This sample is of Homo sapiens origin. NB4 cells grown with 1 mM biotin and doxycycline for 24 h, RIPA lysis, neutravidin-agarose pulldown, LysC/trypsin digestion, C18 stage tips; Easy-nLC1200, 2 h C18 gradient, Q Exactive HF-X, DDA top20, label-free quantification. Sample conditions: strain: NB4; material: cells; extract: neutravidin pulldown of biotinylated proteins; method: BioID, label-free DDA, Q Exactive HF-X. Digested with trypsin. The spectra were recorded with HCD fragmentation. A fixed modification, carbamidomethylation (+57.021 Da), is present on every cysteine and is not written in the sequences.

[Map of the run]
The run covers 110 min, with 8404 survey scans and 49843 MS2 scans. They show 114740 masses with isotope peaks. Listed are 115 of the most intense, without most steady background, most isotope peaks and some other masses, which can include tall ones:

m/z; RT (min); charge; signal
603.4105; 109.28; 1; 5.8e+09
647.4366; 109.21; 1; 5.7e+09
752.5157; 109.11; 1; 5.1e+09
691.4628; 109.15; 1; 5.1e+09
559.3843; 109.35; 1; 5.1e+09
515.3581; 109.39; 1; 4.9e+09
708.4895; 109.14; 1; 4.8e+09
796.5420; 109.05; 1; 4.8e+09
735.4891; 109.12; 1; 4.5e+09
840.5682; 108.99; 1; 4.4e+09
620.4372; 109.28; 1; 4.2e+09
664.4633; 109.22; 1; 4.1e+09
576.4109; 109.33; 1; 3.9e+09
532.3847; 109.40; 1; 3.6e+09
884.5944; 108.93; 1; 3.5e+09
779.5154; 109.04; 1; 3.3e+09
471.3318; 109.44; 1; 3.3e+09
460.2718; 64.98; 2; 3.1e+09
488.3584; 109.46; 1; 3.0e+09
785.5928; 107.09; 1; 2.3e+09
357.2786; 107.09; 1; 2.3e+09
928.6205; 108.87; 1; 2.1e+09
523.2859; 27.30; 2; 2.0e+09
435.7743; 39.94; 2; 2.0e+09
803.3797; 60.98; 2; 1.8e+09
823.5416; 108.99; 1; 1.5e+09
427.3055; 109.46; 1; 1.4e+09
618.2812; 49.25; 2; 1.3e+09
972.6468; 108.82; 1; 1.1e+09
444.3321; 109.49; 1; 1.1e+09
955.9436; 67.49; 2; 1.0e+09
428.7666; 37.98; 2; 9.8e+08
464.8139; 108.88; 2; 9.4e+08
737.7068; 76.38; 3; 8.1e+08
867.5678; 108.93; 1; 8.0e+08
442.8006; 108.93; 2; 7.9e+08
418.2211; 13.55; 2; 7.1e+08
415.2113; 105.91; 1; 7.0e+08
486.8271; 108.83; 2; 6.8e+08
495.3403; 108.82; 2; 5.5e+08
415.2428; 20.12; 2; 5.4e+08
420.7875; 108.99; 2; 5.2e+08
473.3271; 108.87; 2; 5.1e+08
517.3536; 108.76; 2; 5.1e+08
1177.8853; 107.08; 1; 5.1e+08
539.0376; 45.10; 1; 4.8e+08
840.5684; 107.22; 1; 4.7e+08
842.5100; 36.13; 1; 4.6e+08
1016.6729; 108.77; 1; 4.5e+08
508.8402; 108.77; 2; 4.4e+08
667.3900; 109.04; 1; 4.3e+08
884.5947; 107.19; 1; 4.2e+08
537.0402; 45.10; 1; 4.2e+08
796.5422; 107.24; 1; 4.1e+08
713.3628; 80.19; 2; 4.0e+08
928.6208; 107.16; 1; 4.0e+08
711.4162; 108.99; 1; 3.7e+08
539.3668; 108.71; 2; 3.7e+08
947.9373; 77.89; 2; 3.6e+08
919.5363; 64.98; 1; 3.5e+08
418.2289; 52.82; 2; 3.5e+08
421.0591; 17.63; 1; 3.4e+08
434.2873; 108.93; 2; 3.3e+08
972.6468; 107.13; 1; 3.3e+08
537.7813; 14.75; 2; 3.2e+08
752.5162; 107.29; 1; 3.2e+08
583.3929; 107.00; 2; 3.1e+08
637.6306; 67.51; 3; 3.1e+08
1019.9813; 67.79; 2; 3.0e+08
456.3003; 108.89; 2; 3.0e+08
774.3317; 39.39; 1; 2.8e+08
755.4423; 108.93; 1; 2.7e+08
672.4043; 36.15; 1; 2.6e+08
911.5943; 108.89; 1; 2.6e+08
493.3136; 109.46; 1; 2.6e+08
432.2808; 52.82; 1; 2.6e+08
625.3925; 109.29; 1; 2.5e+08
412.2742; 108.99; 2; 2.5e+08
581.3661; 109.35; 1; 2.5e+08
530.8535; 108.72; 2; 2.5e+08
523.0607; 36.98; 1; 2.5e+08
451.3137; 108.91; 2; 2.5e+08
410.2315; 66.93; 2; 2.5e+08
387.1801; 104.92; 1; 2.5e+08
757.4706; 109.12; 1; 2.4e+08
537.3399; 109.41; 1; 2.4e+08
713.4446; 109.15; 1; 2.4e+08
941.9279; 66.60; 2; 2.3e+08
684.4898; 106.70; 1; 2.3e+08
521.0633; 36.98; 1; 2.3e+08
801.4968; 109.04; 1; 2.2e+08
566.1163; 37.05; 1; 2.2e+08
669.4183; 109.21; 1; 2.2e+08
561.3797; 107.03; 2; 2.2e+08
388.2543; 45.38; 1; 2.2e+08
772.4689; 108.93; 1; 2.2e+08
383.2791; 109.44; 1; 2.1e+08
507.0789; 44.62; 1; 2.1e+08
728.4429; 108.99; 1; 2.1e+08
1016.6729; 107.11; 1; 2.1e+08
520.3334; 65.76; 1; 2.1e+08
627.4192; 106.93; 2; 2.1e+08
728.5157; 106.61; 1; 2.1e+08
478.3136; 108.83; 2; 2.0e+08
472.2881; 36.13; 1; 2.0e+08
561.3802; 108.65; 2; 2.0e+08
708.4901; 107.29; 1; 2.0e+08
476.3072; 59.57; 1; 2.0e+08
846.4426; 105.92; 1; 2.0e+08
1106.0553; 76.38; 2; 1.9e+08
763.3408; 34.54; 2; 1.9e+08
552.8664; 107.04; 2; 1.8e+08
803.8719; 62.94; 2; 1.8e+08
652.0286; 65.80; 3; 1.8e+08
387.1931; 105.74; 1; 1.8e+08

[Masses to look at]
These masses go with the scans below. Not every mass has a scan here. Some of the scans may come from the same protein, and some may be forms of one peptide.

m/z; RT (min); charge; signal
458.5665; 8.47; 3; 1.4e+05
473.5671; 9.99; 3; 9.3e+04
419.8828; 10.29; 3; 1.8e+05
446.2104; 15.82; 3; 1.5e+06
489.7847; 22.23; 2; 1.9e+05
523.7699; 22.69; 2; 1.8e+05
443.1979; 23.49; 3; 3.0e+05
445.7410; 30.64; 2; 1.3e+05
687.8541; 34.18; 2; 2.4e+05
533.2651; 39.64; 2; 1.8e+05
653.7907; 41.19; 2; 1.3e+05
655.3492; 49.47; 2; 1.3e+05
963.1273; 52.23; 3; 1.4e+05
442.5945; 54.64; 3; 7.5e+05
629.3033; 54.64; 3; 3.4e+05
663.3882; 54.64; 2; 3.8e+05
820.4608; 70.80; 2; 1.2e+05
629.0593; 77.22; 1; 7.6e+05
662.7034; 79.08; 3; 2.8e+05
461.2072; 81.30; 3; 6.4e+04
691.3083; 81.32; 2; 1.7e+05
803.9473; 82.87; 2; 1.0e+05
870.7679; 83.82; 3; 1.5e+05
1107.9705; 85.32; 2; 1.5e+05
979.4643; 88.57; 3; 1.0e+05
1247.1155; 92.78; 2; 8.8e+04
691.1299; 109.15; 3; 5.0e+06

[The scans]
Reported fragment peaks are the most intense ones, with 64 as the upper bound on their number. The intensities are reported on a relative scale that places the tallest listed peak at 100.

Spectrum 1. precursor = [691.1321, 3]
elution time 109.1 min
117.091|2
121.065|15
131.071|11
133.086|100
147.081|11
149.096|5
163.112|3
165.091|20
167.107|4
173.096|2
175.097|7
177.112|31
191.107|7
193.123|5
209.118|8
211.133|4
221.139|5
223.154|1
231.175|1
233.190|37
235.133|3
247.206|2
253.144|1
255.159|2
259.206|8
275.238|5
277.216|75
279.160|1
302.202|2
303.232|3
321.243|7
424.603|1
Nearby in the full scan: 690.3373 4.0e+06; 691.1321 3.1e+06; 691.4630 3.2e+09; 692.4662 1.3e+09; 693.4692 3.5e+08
Identified fragments: none
ID: unassigned

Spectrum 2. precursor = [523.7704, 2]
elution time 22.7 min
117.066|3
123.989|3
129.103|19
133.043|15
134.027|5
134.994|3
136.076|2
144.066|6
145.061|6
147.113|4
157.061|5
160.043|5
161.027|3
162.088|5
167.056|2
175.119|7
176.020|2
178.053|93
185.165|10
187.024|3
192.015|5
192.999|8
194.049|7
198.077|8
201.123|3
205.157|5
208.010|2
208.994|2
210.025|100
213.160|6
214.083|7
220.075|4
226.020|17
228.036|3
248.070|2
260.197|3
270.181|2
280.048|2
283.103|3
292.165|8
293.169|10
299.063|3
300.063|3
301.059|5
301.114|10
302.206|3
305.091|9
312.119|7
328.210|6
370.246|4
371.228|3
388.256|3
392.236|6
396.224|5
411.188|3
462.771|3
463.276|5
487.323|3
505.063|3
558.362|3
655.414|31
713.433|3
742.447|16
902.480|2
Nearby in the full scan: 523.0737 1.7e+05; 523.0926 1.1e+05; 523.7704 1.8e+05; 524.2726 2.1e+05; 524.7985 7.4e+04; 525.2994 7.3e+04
Identified fragments: a2 (117.066), y1-H2O (129.103), imm(C(cam)) (133.043), b2 (145.061), y1 (147.113), y2 (260.197), b3 (305.091), y6²⁺ (328.210), y3-H2O (370.246), y3-NH3 (371.228), y3 (388.256), y4 (487.323), y5 (558.362), y6 (655.414), y7 (742.447), y8 (902.480)
ID: SGCSPAVQIK
Certainty: very strong, 99%
From: E3 SUMO-protein ligase PIAS2 (PIAS2, O75928)

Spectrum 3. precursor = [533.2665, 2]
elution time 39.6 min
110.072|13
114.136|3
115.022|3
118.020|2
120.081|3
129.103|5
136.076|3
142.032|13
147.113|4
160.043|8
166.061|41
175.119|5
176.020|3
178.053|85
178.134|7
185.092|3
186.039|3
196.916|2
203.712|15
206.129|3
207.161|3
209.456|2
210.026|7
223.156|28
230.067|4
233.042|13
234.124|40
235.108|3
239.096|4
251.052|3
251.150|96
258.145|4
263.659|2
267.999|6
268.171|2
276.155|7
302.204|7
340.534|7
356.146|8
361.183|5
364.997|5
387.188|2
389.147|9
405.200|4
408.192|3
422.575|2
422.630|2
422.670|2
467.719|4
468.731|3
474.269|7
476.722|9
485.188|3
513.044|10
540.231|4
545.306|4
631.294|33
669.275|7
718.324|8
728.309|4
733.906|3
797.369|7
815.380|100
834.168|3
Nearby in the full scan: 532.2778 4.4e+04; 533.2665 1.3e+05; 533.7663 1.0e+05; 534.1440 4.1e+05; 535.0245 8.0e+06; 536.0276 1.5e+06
Identified fragments: imm(H) (110.072), y1 (175.119), a2 (223.156), b2 (251.150), y3 (361.183), y7²⁺ (408.192), y7-H2O (797.369), y7 (815.380)
ID: HLGWNPDAR
Certainty: weak, 55%
From: Glycosyltransferase 8 domain-containing protein 2 (GLT8D2, Q9H1C3), if the peptide is right

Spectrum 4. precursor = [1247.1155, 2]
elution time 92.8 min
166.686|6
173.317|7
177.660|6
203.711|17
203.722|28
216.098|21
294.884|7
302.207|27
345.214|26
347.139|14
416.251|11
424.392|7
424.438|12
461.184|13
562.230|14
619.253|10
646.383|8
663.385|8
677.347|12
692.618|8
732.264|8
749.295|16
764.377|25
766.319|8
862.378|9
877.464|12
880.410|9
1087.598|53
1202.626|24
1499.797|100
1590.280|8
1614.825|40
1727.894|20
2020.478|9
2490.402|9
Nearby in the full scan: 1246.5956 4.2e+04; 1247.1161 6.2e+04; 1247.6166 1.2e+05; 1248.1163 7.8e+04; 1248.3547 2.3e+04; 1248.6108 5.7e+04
Identified fragments: b2 (216.098), y3 (345.214), b3 (347.139), y4 (416.251), b4 (461.184), b5 (562.230), b6 (619.253), y7 (677.347), b7-NH3 (749.295), y8 (764.377), b7 (766.319), b8-NH3 (862.378), y9 (877.464), y11 (1087.598), y12 (1202.626), y15 (1499.797), y16 (1614.825), y17 (1727.894)
ID: TNMNTGFLDPSLDPLLSSSSAPTK
Certainty: very strong, 99%
From: Histone-lysine N-methyltransferase 2C (KMT2C, Q8NEZ4)

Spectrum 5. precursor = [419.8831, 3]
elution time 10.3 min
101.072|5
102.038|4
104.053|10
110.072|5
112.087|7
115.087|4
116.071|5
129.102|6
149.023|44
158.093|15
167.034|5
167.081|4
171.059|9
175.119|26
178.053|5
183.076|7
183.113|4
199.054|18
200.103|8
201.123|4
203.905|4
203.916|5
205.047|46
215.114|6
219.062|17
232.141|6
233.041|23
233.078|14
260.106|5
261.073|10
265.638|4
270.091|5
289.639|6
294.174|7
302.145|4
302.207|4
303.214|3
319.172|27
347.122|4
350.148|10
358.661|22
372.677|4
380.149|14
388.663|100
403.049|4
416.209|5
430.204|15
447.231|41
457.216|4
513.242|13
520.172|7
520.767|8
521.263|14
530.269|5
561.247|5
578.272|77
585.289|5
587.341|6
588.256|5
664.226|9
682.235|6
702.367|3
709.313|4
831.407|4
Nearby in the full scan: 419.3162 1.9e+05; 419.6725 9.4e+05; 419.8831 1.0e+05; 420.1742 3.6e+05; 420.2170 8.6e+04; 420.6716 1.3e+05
Identified fragments: imm(Q) (101.072), imm(H) (110.072), imm(R-NH3) (112.087), y1-NH3 (158.093), y1 (175.119), b2-NH3 (183.076), b2 (200.103), y4²⁺ (294.174), y2 (303.214), y6²⁺ (416.209), y8-H2O²⁺ (520.767), y8-NH3²⁺ (521.263), y9-NH3²⁺ (585.289), y4 (587.341), y5 (702.367), y6 (831.407)
ID: AQQVEDFHKR
Certainty: strong, 85%
From: Targeting protein for Xklp2 (TPX2, Q9ULW0)

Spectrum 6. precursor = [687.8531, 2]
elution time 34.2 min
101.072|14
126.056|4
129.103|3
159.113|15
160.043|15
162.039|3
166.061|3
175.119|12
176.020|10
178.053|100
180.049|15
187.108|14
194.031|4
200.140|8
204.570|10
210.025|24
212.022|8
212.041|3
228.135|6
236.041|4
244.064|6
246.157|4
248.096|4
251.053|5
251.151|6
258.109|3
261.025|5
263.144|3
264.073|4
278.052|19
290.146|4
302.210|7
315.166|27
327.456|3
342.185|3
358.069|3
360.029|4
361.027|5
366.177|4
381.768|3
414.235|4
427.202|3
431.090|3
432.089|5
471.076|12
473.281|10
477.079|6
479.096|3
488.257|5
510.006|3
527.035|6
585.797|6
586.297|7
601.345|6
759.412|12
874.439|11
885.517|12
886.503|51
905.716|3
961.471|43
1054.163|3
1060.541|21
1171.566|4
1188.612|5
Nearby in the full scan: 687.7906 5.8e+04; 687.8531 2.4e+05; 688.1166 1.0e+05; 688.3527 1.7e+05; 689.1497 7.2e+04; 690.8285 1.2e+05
Identified fragments: imm(Q) (101.072), a2 (159.113), y1 (175.119), b2 (187.108), y2 (246.157), b3 (315.166), b4 (414.235), y4 (488.257), y11-H2O²⁺ (585.797), y11-H2O²⁺+i (586.297), y5 (601.345), y7 (759.412), y8 (874.439), y9 (961.471), y10 (1060.541), y11-NH3 (1171.566)
ID: SVQVSDASLQNAR
Certainty: very strong, 99%
From: Breast cancer type 2 susceptibility protein (BRCA2, P51587)

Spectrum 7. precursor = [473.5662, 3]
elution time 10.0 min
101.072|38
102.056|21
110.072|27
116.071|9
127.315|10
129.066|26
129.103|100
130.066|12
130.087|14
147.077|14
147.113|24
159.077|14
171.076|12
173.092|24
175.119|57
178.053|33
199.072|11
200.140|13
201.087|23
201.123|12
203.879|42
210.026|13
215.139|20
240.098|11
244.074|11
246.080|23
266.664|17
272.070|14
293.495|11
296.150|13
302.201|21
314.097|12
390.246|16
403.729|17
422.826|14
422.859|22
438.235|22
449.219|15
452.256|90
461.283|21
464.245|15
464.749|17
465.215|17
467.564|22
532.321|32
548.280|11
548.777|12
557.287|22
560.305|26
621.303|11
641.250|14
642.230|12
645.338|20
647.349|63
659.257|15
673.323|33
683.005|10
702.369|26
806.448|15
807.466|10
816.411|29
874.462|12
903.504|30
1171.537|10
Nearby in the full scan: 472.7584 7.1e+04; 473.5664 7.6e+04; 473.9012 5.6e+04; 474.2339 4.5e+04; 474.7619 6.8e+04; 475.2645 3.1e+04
Identified fragments: a1 (101.072), y1 (175.119), y5²⁺ (266.664), b2-NH3 (272.070), y3 (390.246), y4 (461.283), parent-H2O³⁺ (467.564), y5 (532.321), y10-NH3²⁺ (557.287), b5-H2O (641.250), b5-NH3 (642.230), y6 (647.349), b5 (659.257)
ID: QCQQNLDAASKR
Certainty: very strong, 99%
From: Mitotic spindle assembly checkpoint protein MAD1 (MAD1L1, Q9Y6D9)

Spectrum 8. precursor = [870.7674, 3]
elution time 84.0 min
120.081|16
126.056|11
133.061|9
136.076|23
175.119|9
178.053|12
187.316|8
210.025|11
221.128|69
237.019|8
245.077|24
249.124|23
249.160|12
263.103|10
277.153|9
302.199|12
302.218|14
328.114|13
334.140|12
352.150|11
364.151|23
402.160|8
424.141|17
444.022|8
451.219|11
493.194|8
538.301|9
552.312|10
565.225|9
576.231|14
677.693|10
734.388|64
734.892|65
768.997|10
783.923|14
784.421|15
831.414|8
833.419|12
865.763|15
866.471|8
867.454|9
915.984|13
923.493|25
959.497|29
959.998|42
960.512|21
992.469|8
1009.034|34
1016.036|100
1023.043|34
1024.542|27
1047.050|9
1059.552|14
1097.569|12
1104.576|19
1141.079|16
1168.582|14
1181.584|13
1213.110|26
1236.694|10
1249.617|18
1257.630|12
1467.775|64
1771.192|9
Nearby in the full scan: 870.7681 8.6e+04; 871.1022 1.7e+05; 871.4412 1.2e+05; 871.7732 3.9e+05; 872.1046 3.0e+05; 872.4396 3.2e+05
Identified fragments: imm(F) (120.081), imm(Y) (136.076), y1 (175.119), a2 (221.128), b2 (249.124), int. STY-H2O (334.140), int. STY (352.150), b3 (364.151), int. VSTY (451.219), b4 (493.194), int. PLAQQ (538.301), b5-H2O (576.231), y12²⁺ (734.388), y12²⁺+i (734.892), y13²⁺ (783.923), y13²⁺+i (784.421), y6 (831.414), y15²⁺ (915.984), y16²⁺ (959.497), y16²⁺+i (959.998), y17²⁺ (1009.034), y18²⁺ (1059.552), y9-H2O (1168.582), y20²⁺ (1181.584), y10 (1257.630), y12 (1467.775)
ID: TFDETVSTYVPLAQQVEDFHKR
Certainty: very strong, 99%
From: Targeting protein for Xklp2 (TPX2, Q9ULW0)

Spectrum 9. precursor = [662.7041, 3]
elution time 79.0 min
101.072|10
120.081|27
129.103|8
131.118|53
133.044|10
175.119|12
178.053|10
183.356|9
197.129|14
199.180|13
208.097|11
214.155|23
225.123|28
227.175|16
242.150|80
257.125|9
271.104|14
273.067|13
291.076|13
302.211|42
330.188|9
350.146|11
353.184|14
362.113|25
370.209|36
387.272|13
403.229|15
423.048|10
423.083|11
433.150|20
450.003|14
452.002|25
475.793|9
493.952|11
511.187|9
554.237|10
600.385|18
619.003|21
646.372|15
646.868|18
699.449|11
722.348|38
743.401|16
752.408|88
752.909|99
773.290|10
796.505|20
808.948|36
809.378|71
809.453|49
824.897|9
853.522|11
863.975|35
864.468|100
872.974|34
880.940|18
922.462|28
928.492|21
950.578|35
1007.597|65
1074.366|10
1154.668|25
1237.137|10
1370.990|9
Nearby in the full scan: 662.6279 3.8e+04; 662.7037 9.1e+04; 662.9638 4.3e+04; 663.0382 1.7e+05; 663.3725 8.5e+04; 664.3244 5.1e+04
Identified fragments: imm(Q) (101.072), imm(F) (120.081), y1 (175.119), int. PV (197.129), a2 (214.155), b2-NH3 (225.123), b2 (242.150), int. QQ (257.125), int. PDH (350.146), b3-NH3 (353.184), b3 (370.209), y3 (387.272), y9²⁺ (475.793), int. PDHFG (554.237), y5 (600.385), y12²⁺ (646.372), y12²⁺+i (646.868), y6 (699.449), y14-H2O²⁺ (743.401), y14²⁺ (752.408), y14²⁺+i (752.909), y7 (796.505), y15²⁺ (808.948), y15²⁺+i (809.453), y8 (853.522), y16-H2O²⁺ (863.975), y16-NH3²⁺ (864.468), y16²⁺ (872.974), y17-NH3²⁺ (928.492), y9 (950.578), y10 (1007.597), y11 (1154.668)
ID: IQQLPDHFGPGPVNVVLR
Certainty: very strong, 99%
From: Sex comb on midleg-like protein 2 (SCML2, Q9UQR0)

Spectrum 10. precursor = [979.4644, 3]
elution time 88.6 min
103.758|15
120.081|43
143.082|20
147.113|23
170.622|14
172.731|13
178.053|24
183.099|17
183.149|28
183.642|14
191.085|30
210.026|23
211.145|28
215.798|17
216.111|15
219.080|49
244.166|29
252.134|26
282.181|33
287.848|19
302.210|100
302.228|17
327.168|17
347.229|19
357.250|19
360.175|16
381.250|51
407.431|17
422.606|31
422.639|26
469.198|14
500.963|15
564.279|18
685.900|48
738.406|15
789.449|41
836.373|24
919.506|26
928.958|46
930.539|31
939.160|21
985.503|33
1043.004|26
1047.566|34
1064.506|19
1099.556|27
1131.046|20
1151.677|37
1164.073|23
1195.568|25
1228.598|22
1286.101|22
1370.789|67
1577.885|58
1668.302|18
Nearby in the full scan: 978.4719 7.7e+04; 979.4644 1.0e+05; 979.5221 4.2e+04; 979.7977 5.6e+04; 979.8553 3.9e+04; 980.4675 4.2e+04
Identified fragments: imm(F) (120.081), y1 (147.113), a2 (191.085), b2 (219.080), y2 (244.166), y16²⁺ (928.958), y17²⁺ (985.503), y18²⁺ (1043.004), y19²⁺ (1099.556), y20²⁺ (1164.073), y21²⁺ (1228.598)
ID: SMFNEELDLPIDDKLDNQCVSVEPK at M+1
Certainty: strong, 85%
From: Histone-lysine N-methyltransferase 2C (KMT2C, Q8NEZ4)

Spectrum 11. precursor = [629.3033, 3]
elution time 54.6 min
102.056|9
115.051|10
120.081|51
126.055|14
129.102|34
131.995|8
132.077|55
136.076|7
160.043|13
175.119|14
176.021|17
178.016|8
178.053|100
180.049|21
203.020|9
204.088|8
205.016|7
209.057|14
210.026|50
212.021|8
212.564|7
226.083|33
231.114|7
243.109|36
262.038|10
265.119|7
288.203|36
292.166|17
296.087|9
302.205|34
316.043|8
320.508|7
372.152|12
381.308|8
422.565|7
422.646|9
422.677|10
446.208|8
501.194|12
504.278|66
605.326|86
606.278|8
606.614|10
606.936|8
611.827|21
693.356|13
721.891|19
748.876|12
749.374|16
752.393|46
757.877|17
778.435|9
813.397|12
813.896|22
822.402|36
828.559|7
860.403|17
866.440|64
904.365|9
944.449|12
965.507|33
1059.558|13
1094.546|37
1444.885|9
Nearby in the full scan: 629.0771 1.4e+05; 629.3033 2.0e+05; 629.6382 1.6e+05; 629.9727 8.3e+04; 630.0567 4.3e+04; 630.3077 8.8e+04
Identified fragments: imm(E) (102.056), imm(F) (120.081), imm(Y) (136.076), y1 (175.119), b2-NH3 (226.083), b2 (243.109), y2 (288.203), int. YK (292.166), b3 (372.152), b4 (501.194), y4 (504.278), y5 (605.326), y10²⁺ (611.827), y11²⁺ (693.356), y12-H2O²⁺ (748.876), y12-H2O²⁺+i (749.374), y6 (752.393), y12²⁺ (757.877), y13-H2O²⁺ (813.397), y13-H2O²⁺+i (813.896), y13²⁺ (822.402), y7 (866.440), b7-NH3 (904.365), y8 (965.507), y9 (1094.546)
ID: NQEEYKEVNFTSELR
Certainty: very strong, 99%
From: Targeting protein for Xklp2 (TPX2, Q9ULW0)

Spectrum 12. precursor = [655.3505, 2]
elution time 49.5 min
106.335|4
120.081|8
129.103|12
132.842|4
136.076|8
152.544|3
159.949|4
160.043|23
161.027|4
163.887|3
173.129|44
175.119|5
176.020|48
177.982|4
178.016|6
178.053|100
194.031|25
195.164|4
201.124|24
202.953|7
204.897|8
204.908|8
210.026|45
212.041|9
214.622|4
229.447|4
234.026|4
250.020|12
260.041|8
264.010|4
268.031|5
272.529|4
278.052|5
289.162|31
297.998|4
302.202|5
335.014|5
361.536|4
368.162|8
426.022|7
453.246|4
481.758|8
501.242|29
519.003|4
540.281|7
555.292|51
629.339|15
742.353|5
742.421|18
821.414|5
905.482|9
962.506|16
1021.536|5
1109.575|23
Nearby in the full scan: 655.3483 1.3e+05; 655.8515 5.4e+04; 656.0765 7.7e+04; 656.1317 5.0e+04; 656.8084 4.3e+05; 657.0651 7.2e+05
Identified fragments: imm(F) (120.081), imm(Y) (136.076), a2 (173.129), y1 (175.119), b2 (201.124), y2 (289.162), int. FGY (368.162), y7²⁺ (453.246), y8²⁺ (481.758), y4 (501.242), y9²⁺ (555.292), y5 (629.339), y6 (742.421), y7 (905.482), y8 (962.506), b9 (1021.536), y9 (1109.575)
ID: TVFGYLKPDNR
Certainty: very strong, 99%
From: Sex comb on midleg-like protein 2 (SCML2, Q9UQR0)

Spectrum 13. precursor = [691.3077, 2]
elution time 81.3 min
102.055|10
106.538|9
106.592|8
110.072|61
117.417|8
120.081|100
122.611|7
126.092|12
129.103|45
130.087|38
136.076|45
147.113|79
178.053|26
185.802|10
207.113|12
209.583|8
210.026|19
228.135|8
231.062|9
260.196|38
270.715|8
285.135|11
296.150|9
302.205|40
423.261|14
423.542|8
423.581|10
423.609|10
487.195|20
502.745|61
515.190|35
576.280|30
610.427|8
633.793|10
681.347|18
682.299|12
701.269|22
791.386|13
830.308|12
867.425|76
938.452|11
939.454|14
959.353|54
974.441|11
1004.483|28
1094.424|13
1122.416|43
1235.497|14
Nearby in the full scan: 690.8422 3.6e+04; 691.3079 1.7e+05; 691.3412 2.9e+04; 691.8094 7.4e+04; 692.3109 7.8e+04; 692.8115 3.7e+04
Identified fragments: imm(E) (102.055), imm(H) (110.072), imm(F) (120.081), y1-H2O (129.103), y1-NH3 (130.087), imm(Y) (136.076), y1 (147.113), b2 (231.062), y2 (260.196), int. FH (285.135), y3 (423.261), a4 (487.195), y7²⁺ (502.745), b4 (515.190), y8²⁺ (576.280), y9²⁺ (633.793), y5 (681.347), parent-H2O²⁺ (682.299), b5 (701.269), b6 (830.308), y6 (867.425), b7 (959.353), y7 (1004.483), a8 (1094.424), b8 (1122.416), b9 (1235.497)
ID: DDFHWEEYLK
Certainty: very strong, 99%
From: Sex comb on midleg-like protein 2 (SCML2, Q9UQR0)

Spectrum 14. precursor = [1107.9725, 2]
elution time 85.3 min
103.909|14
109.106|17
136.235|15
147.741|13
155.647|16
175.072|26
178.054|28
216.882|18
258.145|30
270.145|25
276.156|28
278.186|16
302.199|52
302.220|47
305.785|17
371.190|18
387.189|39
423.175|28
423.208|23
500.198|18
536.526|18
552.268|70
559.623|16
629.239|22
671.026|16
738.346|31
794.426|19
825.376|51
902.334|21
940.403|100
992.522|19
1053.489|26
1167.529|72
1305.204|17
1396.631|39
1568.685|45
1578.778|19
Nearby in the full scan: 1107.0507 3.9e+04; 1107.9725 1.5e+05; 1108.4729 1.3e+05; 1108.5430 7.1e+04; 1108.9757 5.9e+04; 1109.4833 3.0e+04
Identified fragments: b2 (175.072), y2-H2O (258.145), b3-H2O (270.145), y2 (276.156), y3-H2O (387.189), b5-H2O (500.198), y4 (552.268), b6-H2O (629.239), y5 (738.346), y6 (825.376), b9-H2O (902.334), y7 (940.403), y8 (1053.489), y9 (1167.529), y11 (1396.631), y13 (1568.685)
ID: SSLDDEGDTQNIDSWFEEK
Certainty: very strong, 99%
From: Targeting protein for Xklp2 (TPX2, Q9ULW0)

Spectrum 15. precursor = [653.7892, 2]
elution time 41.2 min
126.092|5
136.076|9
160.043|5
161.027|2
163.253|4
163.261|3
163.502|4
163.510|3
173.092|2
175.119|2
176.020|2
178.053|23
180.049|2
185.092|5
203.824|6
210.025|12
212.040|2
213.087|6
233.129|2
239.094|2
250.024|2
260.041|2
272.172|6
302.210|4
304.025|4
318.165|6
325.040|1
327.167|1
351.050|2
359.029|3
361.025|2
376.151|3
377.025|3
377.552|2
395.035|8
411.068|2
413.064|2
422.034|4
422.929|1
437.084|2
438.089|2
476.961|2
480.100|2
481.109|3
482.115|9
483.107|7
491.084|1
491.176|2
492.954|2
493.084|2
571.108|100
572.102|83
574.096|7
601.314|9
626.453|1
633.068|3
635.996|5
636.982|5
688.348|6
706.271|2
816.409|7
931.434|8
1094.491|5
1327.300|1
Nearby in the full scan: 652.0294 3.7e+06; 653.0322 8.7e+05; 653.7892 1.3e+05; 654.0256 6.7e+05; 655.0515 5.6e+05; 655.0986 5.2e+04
Identified fragments: imm(Y) (136.076), y1 (175.119), a2 (185.092), b2 (213.087), y2 (272.172), b3 (376.151), b4 (491.176), y5 (601.314), y6 (688.348), b6 (706.271), y7 (816.409), y8 (931.434), y9 (1094.491)
ID: DPYDQSPMTPR
Certainty: very strong, 99%
From: Histone-lysine N-methyltransferase 2C (KMT2C, Q8NEZ4)

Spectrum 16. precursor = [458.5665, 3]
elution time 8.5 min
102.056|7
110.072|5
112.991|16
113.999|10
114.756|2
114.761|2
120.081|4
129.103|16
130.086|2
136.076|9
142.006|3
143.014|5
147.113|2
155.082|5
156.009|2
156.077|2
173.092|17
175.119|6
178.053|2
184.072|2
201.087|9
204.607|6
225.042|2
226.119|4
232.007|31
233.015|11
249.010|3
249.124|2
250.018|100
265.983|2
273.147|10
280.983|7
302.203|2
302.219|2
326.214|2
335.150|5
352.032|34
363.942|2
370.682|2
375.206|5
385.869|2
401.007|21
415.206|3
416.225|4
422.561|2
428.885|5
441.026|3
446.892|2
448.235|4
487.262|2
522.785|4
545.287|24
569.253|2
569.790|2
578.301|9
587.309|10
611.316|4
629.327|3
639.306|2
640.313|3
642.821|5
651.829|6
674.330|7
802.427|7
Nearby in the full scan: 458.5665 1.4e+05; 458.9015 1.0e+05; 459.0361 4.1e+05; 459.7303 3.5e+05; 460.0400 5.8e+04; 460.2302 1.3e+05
Identified fragments: imm(E) (102.056), a2 (173.092), y1 (175.119), b2 (201.087), y4²⁺ (273.147), y2 (335.150), b7²⁺ (415.206), y3 (448.235), y8²⁺ (522.785), y4 (545.287), y9-H2O²⁺ (578.301), y9²⁺ (587.309), y10-H2O²⁺ (642.821), y10²⁺ (651.829), y5 (674.330), y6 (802.427)
ID: AEENKKEPLCR
Certainty: very strong, 99%
From: Ubiquitin domain-containing protein UBFD1 (UBFD1, O14562)

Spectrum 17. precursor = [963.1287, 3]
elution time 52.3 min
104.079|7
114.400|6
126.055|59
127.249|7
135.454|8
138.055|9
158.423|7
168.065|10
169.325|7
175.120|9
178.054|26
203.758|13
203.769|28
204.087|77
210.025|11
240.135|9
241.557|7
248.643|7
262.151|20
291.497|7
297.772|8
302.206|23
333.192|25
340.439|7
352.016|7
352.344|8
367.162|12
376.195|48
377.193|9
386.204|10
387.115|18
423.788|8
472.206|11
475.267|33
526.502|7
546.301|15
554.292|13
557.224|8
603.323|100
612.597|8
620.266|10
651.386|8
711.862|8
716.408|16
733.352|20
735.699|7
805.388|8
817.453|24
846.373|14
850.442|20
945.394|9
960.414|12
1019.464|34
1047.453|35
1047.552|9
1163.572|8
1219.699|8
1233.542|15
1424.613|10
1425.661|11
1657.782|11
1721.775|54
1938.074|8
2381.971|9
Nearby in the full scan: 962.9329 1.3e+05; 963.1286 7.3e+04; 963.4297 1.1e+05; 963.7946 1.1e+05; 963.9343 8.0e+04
Identified fragments: y1 (175.120), b3-H2O (240.135), b4 (386.204), b6 (554.292), y10 (846.373), b9 (850.442), y11 (960.414), y23²⁺ (1019.464), y12 (1047.453), y14 (1233.542)
ID: GSLQPAPAQPPGDPAAQASVSNGEDAGGGAGR
Certainty: strong, 90%
From: Ubiquitin domain-containing protein UBFD1 (UBFD1, O14562)

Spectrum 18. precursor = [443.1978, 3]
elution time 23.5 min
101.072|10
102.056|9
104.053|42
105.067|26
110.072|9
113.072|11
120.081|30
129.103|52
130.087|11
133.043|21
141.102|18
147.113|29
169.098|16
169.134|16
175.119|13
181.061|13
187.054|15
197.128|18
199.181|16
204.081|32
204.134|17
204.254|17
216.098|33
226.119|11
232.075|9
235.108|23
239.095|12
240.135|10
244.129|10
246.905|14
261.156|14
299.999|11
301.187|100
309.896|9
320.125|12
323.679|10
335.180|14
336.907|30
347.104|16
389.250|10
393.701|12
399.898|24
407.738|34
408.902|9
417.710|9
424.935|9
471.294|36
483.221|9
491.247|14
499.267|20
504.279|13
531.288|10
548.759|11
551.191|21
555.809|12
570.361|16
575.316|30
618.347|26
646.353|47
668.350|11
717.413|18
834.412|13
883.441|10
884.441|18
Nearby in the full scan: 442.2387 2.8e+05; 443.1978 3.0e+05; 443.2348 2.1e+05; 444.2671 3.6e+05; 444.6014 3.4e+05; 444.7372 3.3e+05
Identified fragments: imm(M) (104.053), imm(F) (120.081), y1-H2O (129.103), y1-NH3 (130.087), a1 (133.043), y1 (147.113), a2 (204.081), b2 (232.075), y2-NH3 (244.129), y2 (261.156), int. DFG (320.125), y6²⁺ (323.679), b3 (347.104), y3 (389.250), y8²⁺ (417.710), y9²⁺ (491.247), y4 (504.279), y10²⁺ (548.759), b5 (551.191), y5 (575.316), y6 (646.353), y8 (834.412)
ID: CADFGMAADKNK
Certainty: very strong, 99%
From: Propionyl-CoA carboxylase beta chain, mitochondrial (PCCB, P05166)

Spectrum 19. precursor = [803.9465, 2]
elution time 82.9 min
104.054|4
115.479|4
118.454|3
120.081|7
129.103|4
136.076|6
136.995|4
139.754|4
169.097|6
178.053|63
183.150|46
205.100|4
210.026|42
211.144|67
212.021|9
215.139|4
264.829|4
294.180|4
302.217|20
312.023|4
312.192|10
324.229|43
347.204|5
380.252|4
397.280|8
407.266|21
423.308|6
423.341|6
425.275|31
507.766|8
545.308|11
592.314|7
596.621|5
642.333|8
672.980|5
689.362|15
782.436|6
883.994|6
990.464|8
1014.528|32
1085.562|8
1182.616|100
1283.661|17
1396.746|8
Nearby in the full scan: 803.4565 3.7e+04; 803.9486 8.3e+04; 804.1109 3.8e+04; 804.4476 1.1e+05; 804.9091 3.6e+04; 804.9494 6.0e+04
Identified fragments: imm(F) (120.081), y1-H2O (129.103), int. PA (169.097), a2 (183.150), b2 (211.144), int. LT (215.139), y2 (294.180), int. LTP (312.192), b3 (324.229), a4 (397.280), b4-H2O (407.266), b4 (425.275), y10²⁺ (507.766), y5 (545.308), y13²⁺ (642.333), y7 (689.362), y10 (1014.528), y11 (1085.562), y12 (1182.616), y13 (1283.661), y14 (1396.746)
ID: PLLTPAPLDSGPGPFK
Certainty: very strong, 99%
From: Histone-lysine N-methyltransferase 2C (KMT2C, Q8NEZ4)

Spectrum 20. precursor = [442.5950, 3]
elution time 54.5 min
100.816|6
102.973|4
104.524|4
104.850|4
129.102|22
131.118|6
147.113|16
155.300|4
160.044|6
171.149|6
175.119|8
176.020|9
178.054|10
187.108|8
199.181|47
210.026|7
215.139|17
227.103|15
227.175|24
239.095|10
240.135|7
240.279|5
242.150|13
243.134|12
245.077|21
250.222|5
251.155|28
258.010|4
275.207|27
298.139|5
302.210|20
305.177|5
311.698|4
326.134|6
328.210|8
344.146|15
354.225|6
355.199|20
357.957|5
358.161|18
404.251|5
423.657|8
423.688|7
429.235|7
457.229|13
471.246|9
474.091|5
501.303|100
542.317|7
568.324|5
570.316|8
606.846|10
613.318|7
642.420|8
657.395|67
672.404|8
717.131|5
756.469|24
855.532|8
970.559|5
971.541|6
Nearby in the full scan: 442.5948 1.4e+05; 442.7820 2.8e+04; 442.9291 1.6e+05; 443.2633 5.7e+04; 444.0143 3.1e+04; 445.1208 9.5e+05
Identified fragments: y1-H2O (129.102), y1 (147.113), a2 (199.181), int. LE-CO (215.139), int. PE (227.103), b2 (227.175), y4-H2O²⁺ (242.150), int. LE (243.134), int. ED (245.077), y4²⁺ (251.155), y2 (275.207), int. EDV-H2O (326.134), int. EDV (344.146), int. PEK (355.199), int. LED (358.161), y3 (404.251), int. LEDV (457.229), b4 (471.246), y4 (501.303), a5 (542.317), b5 (570.316), y11²⁺ (606.846), y6 (657.395), y7 (756.469), y8 (855.532), y9 (970.559)
ID: ILEDVVGVPEKK
Certainty: very strong, 99%
From: Targeting protein for Xklp2 (TPX2, Q9ULW0)

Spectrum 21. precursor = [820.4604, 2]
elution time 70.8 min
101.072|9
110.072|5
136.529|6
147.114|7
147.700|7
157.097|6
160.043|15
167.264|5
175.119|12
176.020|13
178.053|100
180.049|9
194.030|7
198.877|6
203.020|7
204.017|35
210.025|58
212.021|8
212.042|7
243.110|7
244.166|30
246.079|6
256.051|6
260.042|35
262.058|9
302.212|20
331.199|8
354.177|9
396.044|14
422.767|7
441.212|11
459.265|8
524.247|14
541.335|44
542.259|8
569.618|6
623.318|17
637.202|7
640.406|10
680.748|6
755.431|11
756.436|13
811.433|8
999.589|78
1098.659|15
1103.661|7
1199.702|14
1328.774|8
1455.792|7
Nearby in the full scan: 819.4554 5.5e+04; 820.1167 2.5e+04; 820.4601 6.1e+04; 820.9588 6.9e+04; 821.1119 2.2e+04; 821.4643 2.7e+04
Identified fragments: imm(Q) (101.072), y1 (147.114), a2 (157.097), y2 (244.166), y3 (331.199), int. PQQ (354.177), b4 (441.212), int. VPYV (459.265), b5-H2O (524.247), y5 (541.335), b5 (542.259), b6-H2O (623.318), y6 (640.406), y9 (999.589), y10 (1098.659), y11 (1199.702)
ID: SPQQTVPYVVPLSPK
Certainty: very strong, 99%
From: Sex comb on midleg-like protein 2 (SCML2, Q9UQR0)

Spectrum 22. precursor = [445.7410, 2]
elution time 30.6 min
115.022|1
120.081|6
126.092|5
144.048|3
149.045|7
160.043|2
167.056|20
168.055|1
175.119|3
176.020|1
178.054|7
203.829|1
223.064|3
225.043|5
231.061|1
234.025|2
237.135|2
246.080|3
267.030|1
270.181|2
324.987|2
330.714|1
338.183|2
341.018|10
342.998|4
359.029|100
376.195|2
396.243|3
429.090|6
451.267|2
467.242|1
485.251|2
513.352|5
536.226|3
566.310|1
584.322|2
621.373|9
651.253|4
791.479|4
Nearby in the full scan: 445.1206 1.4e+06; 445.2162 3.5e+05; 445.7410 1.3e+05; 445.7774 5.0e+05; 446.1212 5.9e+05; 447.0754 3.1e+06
Identified fragments: imm(F) (120.081), b2 (231.061), y5²⁺ (330.714), y4 (513.352)
ID: DDFPLRK
Certainty: strong, 85%
From: Histone deacetylase 4 (HDAC4, P56524) (or a close relative)
Further peaks fit a co-eluting peptide: VHTFVVDCSNR, 3+, precursor 445.22. Ions: y1 (175.119), b2 (237.135), b3 (338.183), y3 (376.195), b4 (485.251), y4 (536.226), b5 (584.322), y5 (651.253)

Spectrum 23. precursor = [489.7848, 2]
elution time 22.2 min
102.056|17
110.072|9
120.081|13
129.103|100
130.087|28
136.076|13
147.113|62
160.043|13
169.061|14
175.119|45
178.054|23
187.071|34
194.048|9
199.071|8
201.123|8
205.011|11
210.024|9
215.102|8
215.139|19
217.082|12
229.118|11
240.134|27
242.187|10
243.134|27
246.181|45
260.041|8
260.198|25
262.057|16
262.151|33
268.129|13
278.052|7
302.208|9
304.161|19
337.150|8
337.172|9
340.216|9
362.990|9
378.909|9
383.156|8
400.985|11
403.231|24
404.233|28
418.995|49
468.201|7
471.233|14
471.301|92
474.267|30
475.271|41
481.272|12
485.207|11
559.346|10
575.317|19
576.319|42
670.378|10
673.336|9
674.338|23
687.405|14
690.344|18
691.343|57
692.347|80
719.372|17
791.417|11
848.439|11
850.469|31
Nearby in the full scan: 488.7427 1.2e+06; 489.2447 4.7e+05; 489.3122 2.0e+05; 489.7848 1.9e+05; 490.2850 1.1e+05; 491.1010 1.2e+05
Identified fragments: imm(E) (102.056), y1-H2O (129.103), y1-NH3 (130.087), imm(Y) (136.076), y1 (147.113), y2-H2O (242.187), y2 (260.198), parent-NH3²⁺ (481.272), y5 (559.346), y6-NH3 (670.378), y6 (687.405), b6 (719.372), y7 (850.469)
ID: KYQGLEIK
Certainty: very strong, 99%
From: Targeting protein for Xklp2 (TPX2, Q9ULW0)

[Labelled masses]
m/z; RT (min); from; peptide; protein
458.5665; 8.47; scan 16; AEENKKEPLCR; UBFD1
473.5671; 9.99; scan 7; QCQQNLDAASKR; MAD1L1
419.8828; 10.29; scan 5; AQQVEDFHKR; TPX2
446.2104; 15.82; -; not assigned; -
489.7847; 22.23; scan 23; KYQGLEIK; TPX2
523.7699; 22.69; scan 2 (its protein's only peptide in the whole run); SGCSPAVQIK; PIAS2 (rests on one peptide)
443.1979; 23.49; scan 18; CADFGMAADKNK; PCCB
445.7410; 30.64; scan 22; DDFPLRK; HDAC4 (or a close relative)
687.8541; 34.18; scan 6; SVQVSDASLQNAR; BRCA2
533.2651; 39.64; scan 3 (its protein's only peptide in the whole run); HLGWNPDAR (uncertain); GLT8D2, if the peptide is right (rests on one peptide)
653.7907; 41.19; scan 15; DPYDQSPMTPR; KMT2C
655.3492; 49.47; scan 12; TVFGYLKPDNR; SCML2
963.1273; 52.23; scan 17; GSLQPAPAQPPGDPAAQASVSNGEDAGGGAGR; UBFD1
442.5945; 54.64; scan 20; ILEDVVGVPEKK; TPX2
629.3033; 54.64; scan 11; NQEEYKEVNFTSELR; TPX2
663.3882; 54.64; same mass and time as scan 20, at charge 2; ILEDVVGVPEKK; TPX2
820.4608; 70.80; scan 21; SPQQTVPYVVPLSPK; SCML2
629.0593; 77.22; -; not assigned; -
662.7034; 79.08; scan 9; IQQLPDHFGPGPVNVVLR; SCML2
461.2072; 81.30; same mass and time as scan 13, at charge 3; DDFHWEEYLK; SCML2
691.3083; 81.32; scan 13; DDFHWEEYLK; SCML2
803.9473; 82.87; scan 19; PLLTPAPLDSGPGPFK; KMT2C
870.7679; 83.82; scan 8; TFDETVSTYVPLAQQVEDFHKR; TPX2
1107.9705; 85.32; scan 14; SSLDDEGDTQNIDSWFEEK; TPX2
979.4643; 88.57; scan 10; SMFNEELDLPIDDKLDNQCVSVEPK at M+1; KMT2C
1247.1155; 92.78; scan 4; TNMNTGFLDPSLDPLLSSSSAPTK; KMT2C
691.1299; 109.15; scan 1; not assigned; -

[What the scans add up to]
- Scans 4, 10, 15 and 19: 4 peptides of Histone-lysine N-methyltransferase 2C (KMT2C, Q8NEZ4). These scans cover residues 1397-1420, 2029-2044, 2297-2307 and 2771-2795 of its 4911 residues.
- Scans 5, 8, 11, 14, 20 and 23: 6 peptides of Targeting protein for Xklp2 (TPX2, Q9ULW0). These scans cover residues 20-38, 274-288, 316-337, 466-477 and 720-727 of its 747 residues.
- Scans 9, 12, 13 and 21: 4 peptides of Sex comb on midleg-like protein 2 (SCML2, Q9UQR0). These scans cover residues 31-40, 376-393, 408-418 and 499-513 of its 700 residues.
- Scans 16 and 17: 2 peptides of Ubiquitin domain-containing protein UBFD1 (UBFD1, O14562). These scans cover residues 52-83 and 176-186 of its 309 residues.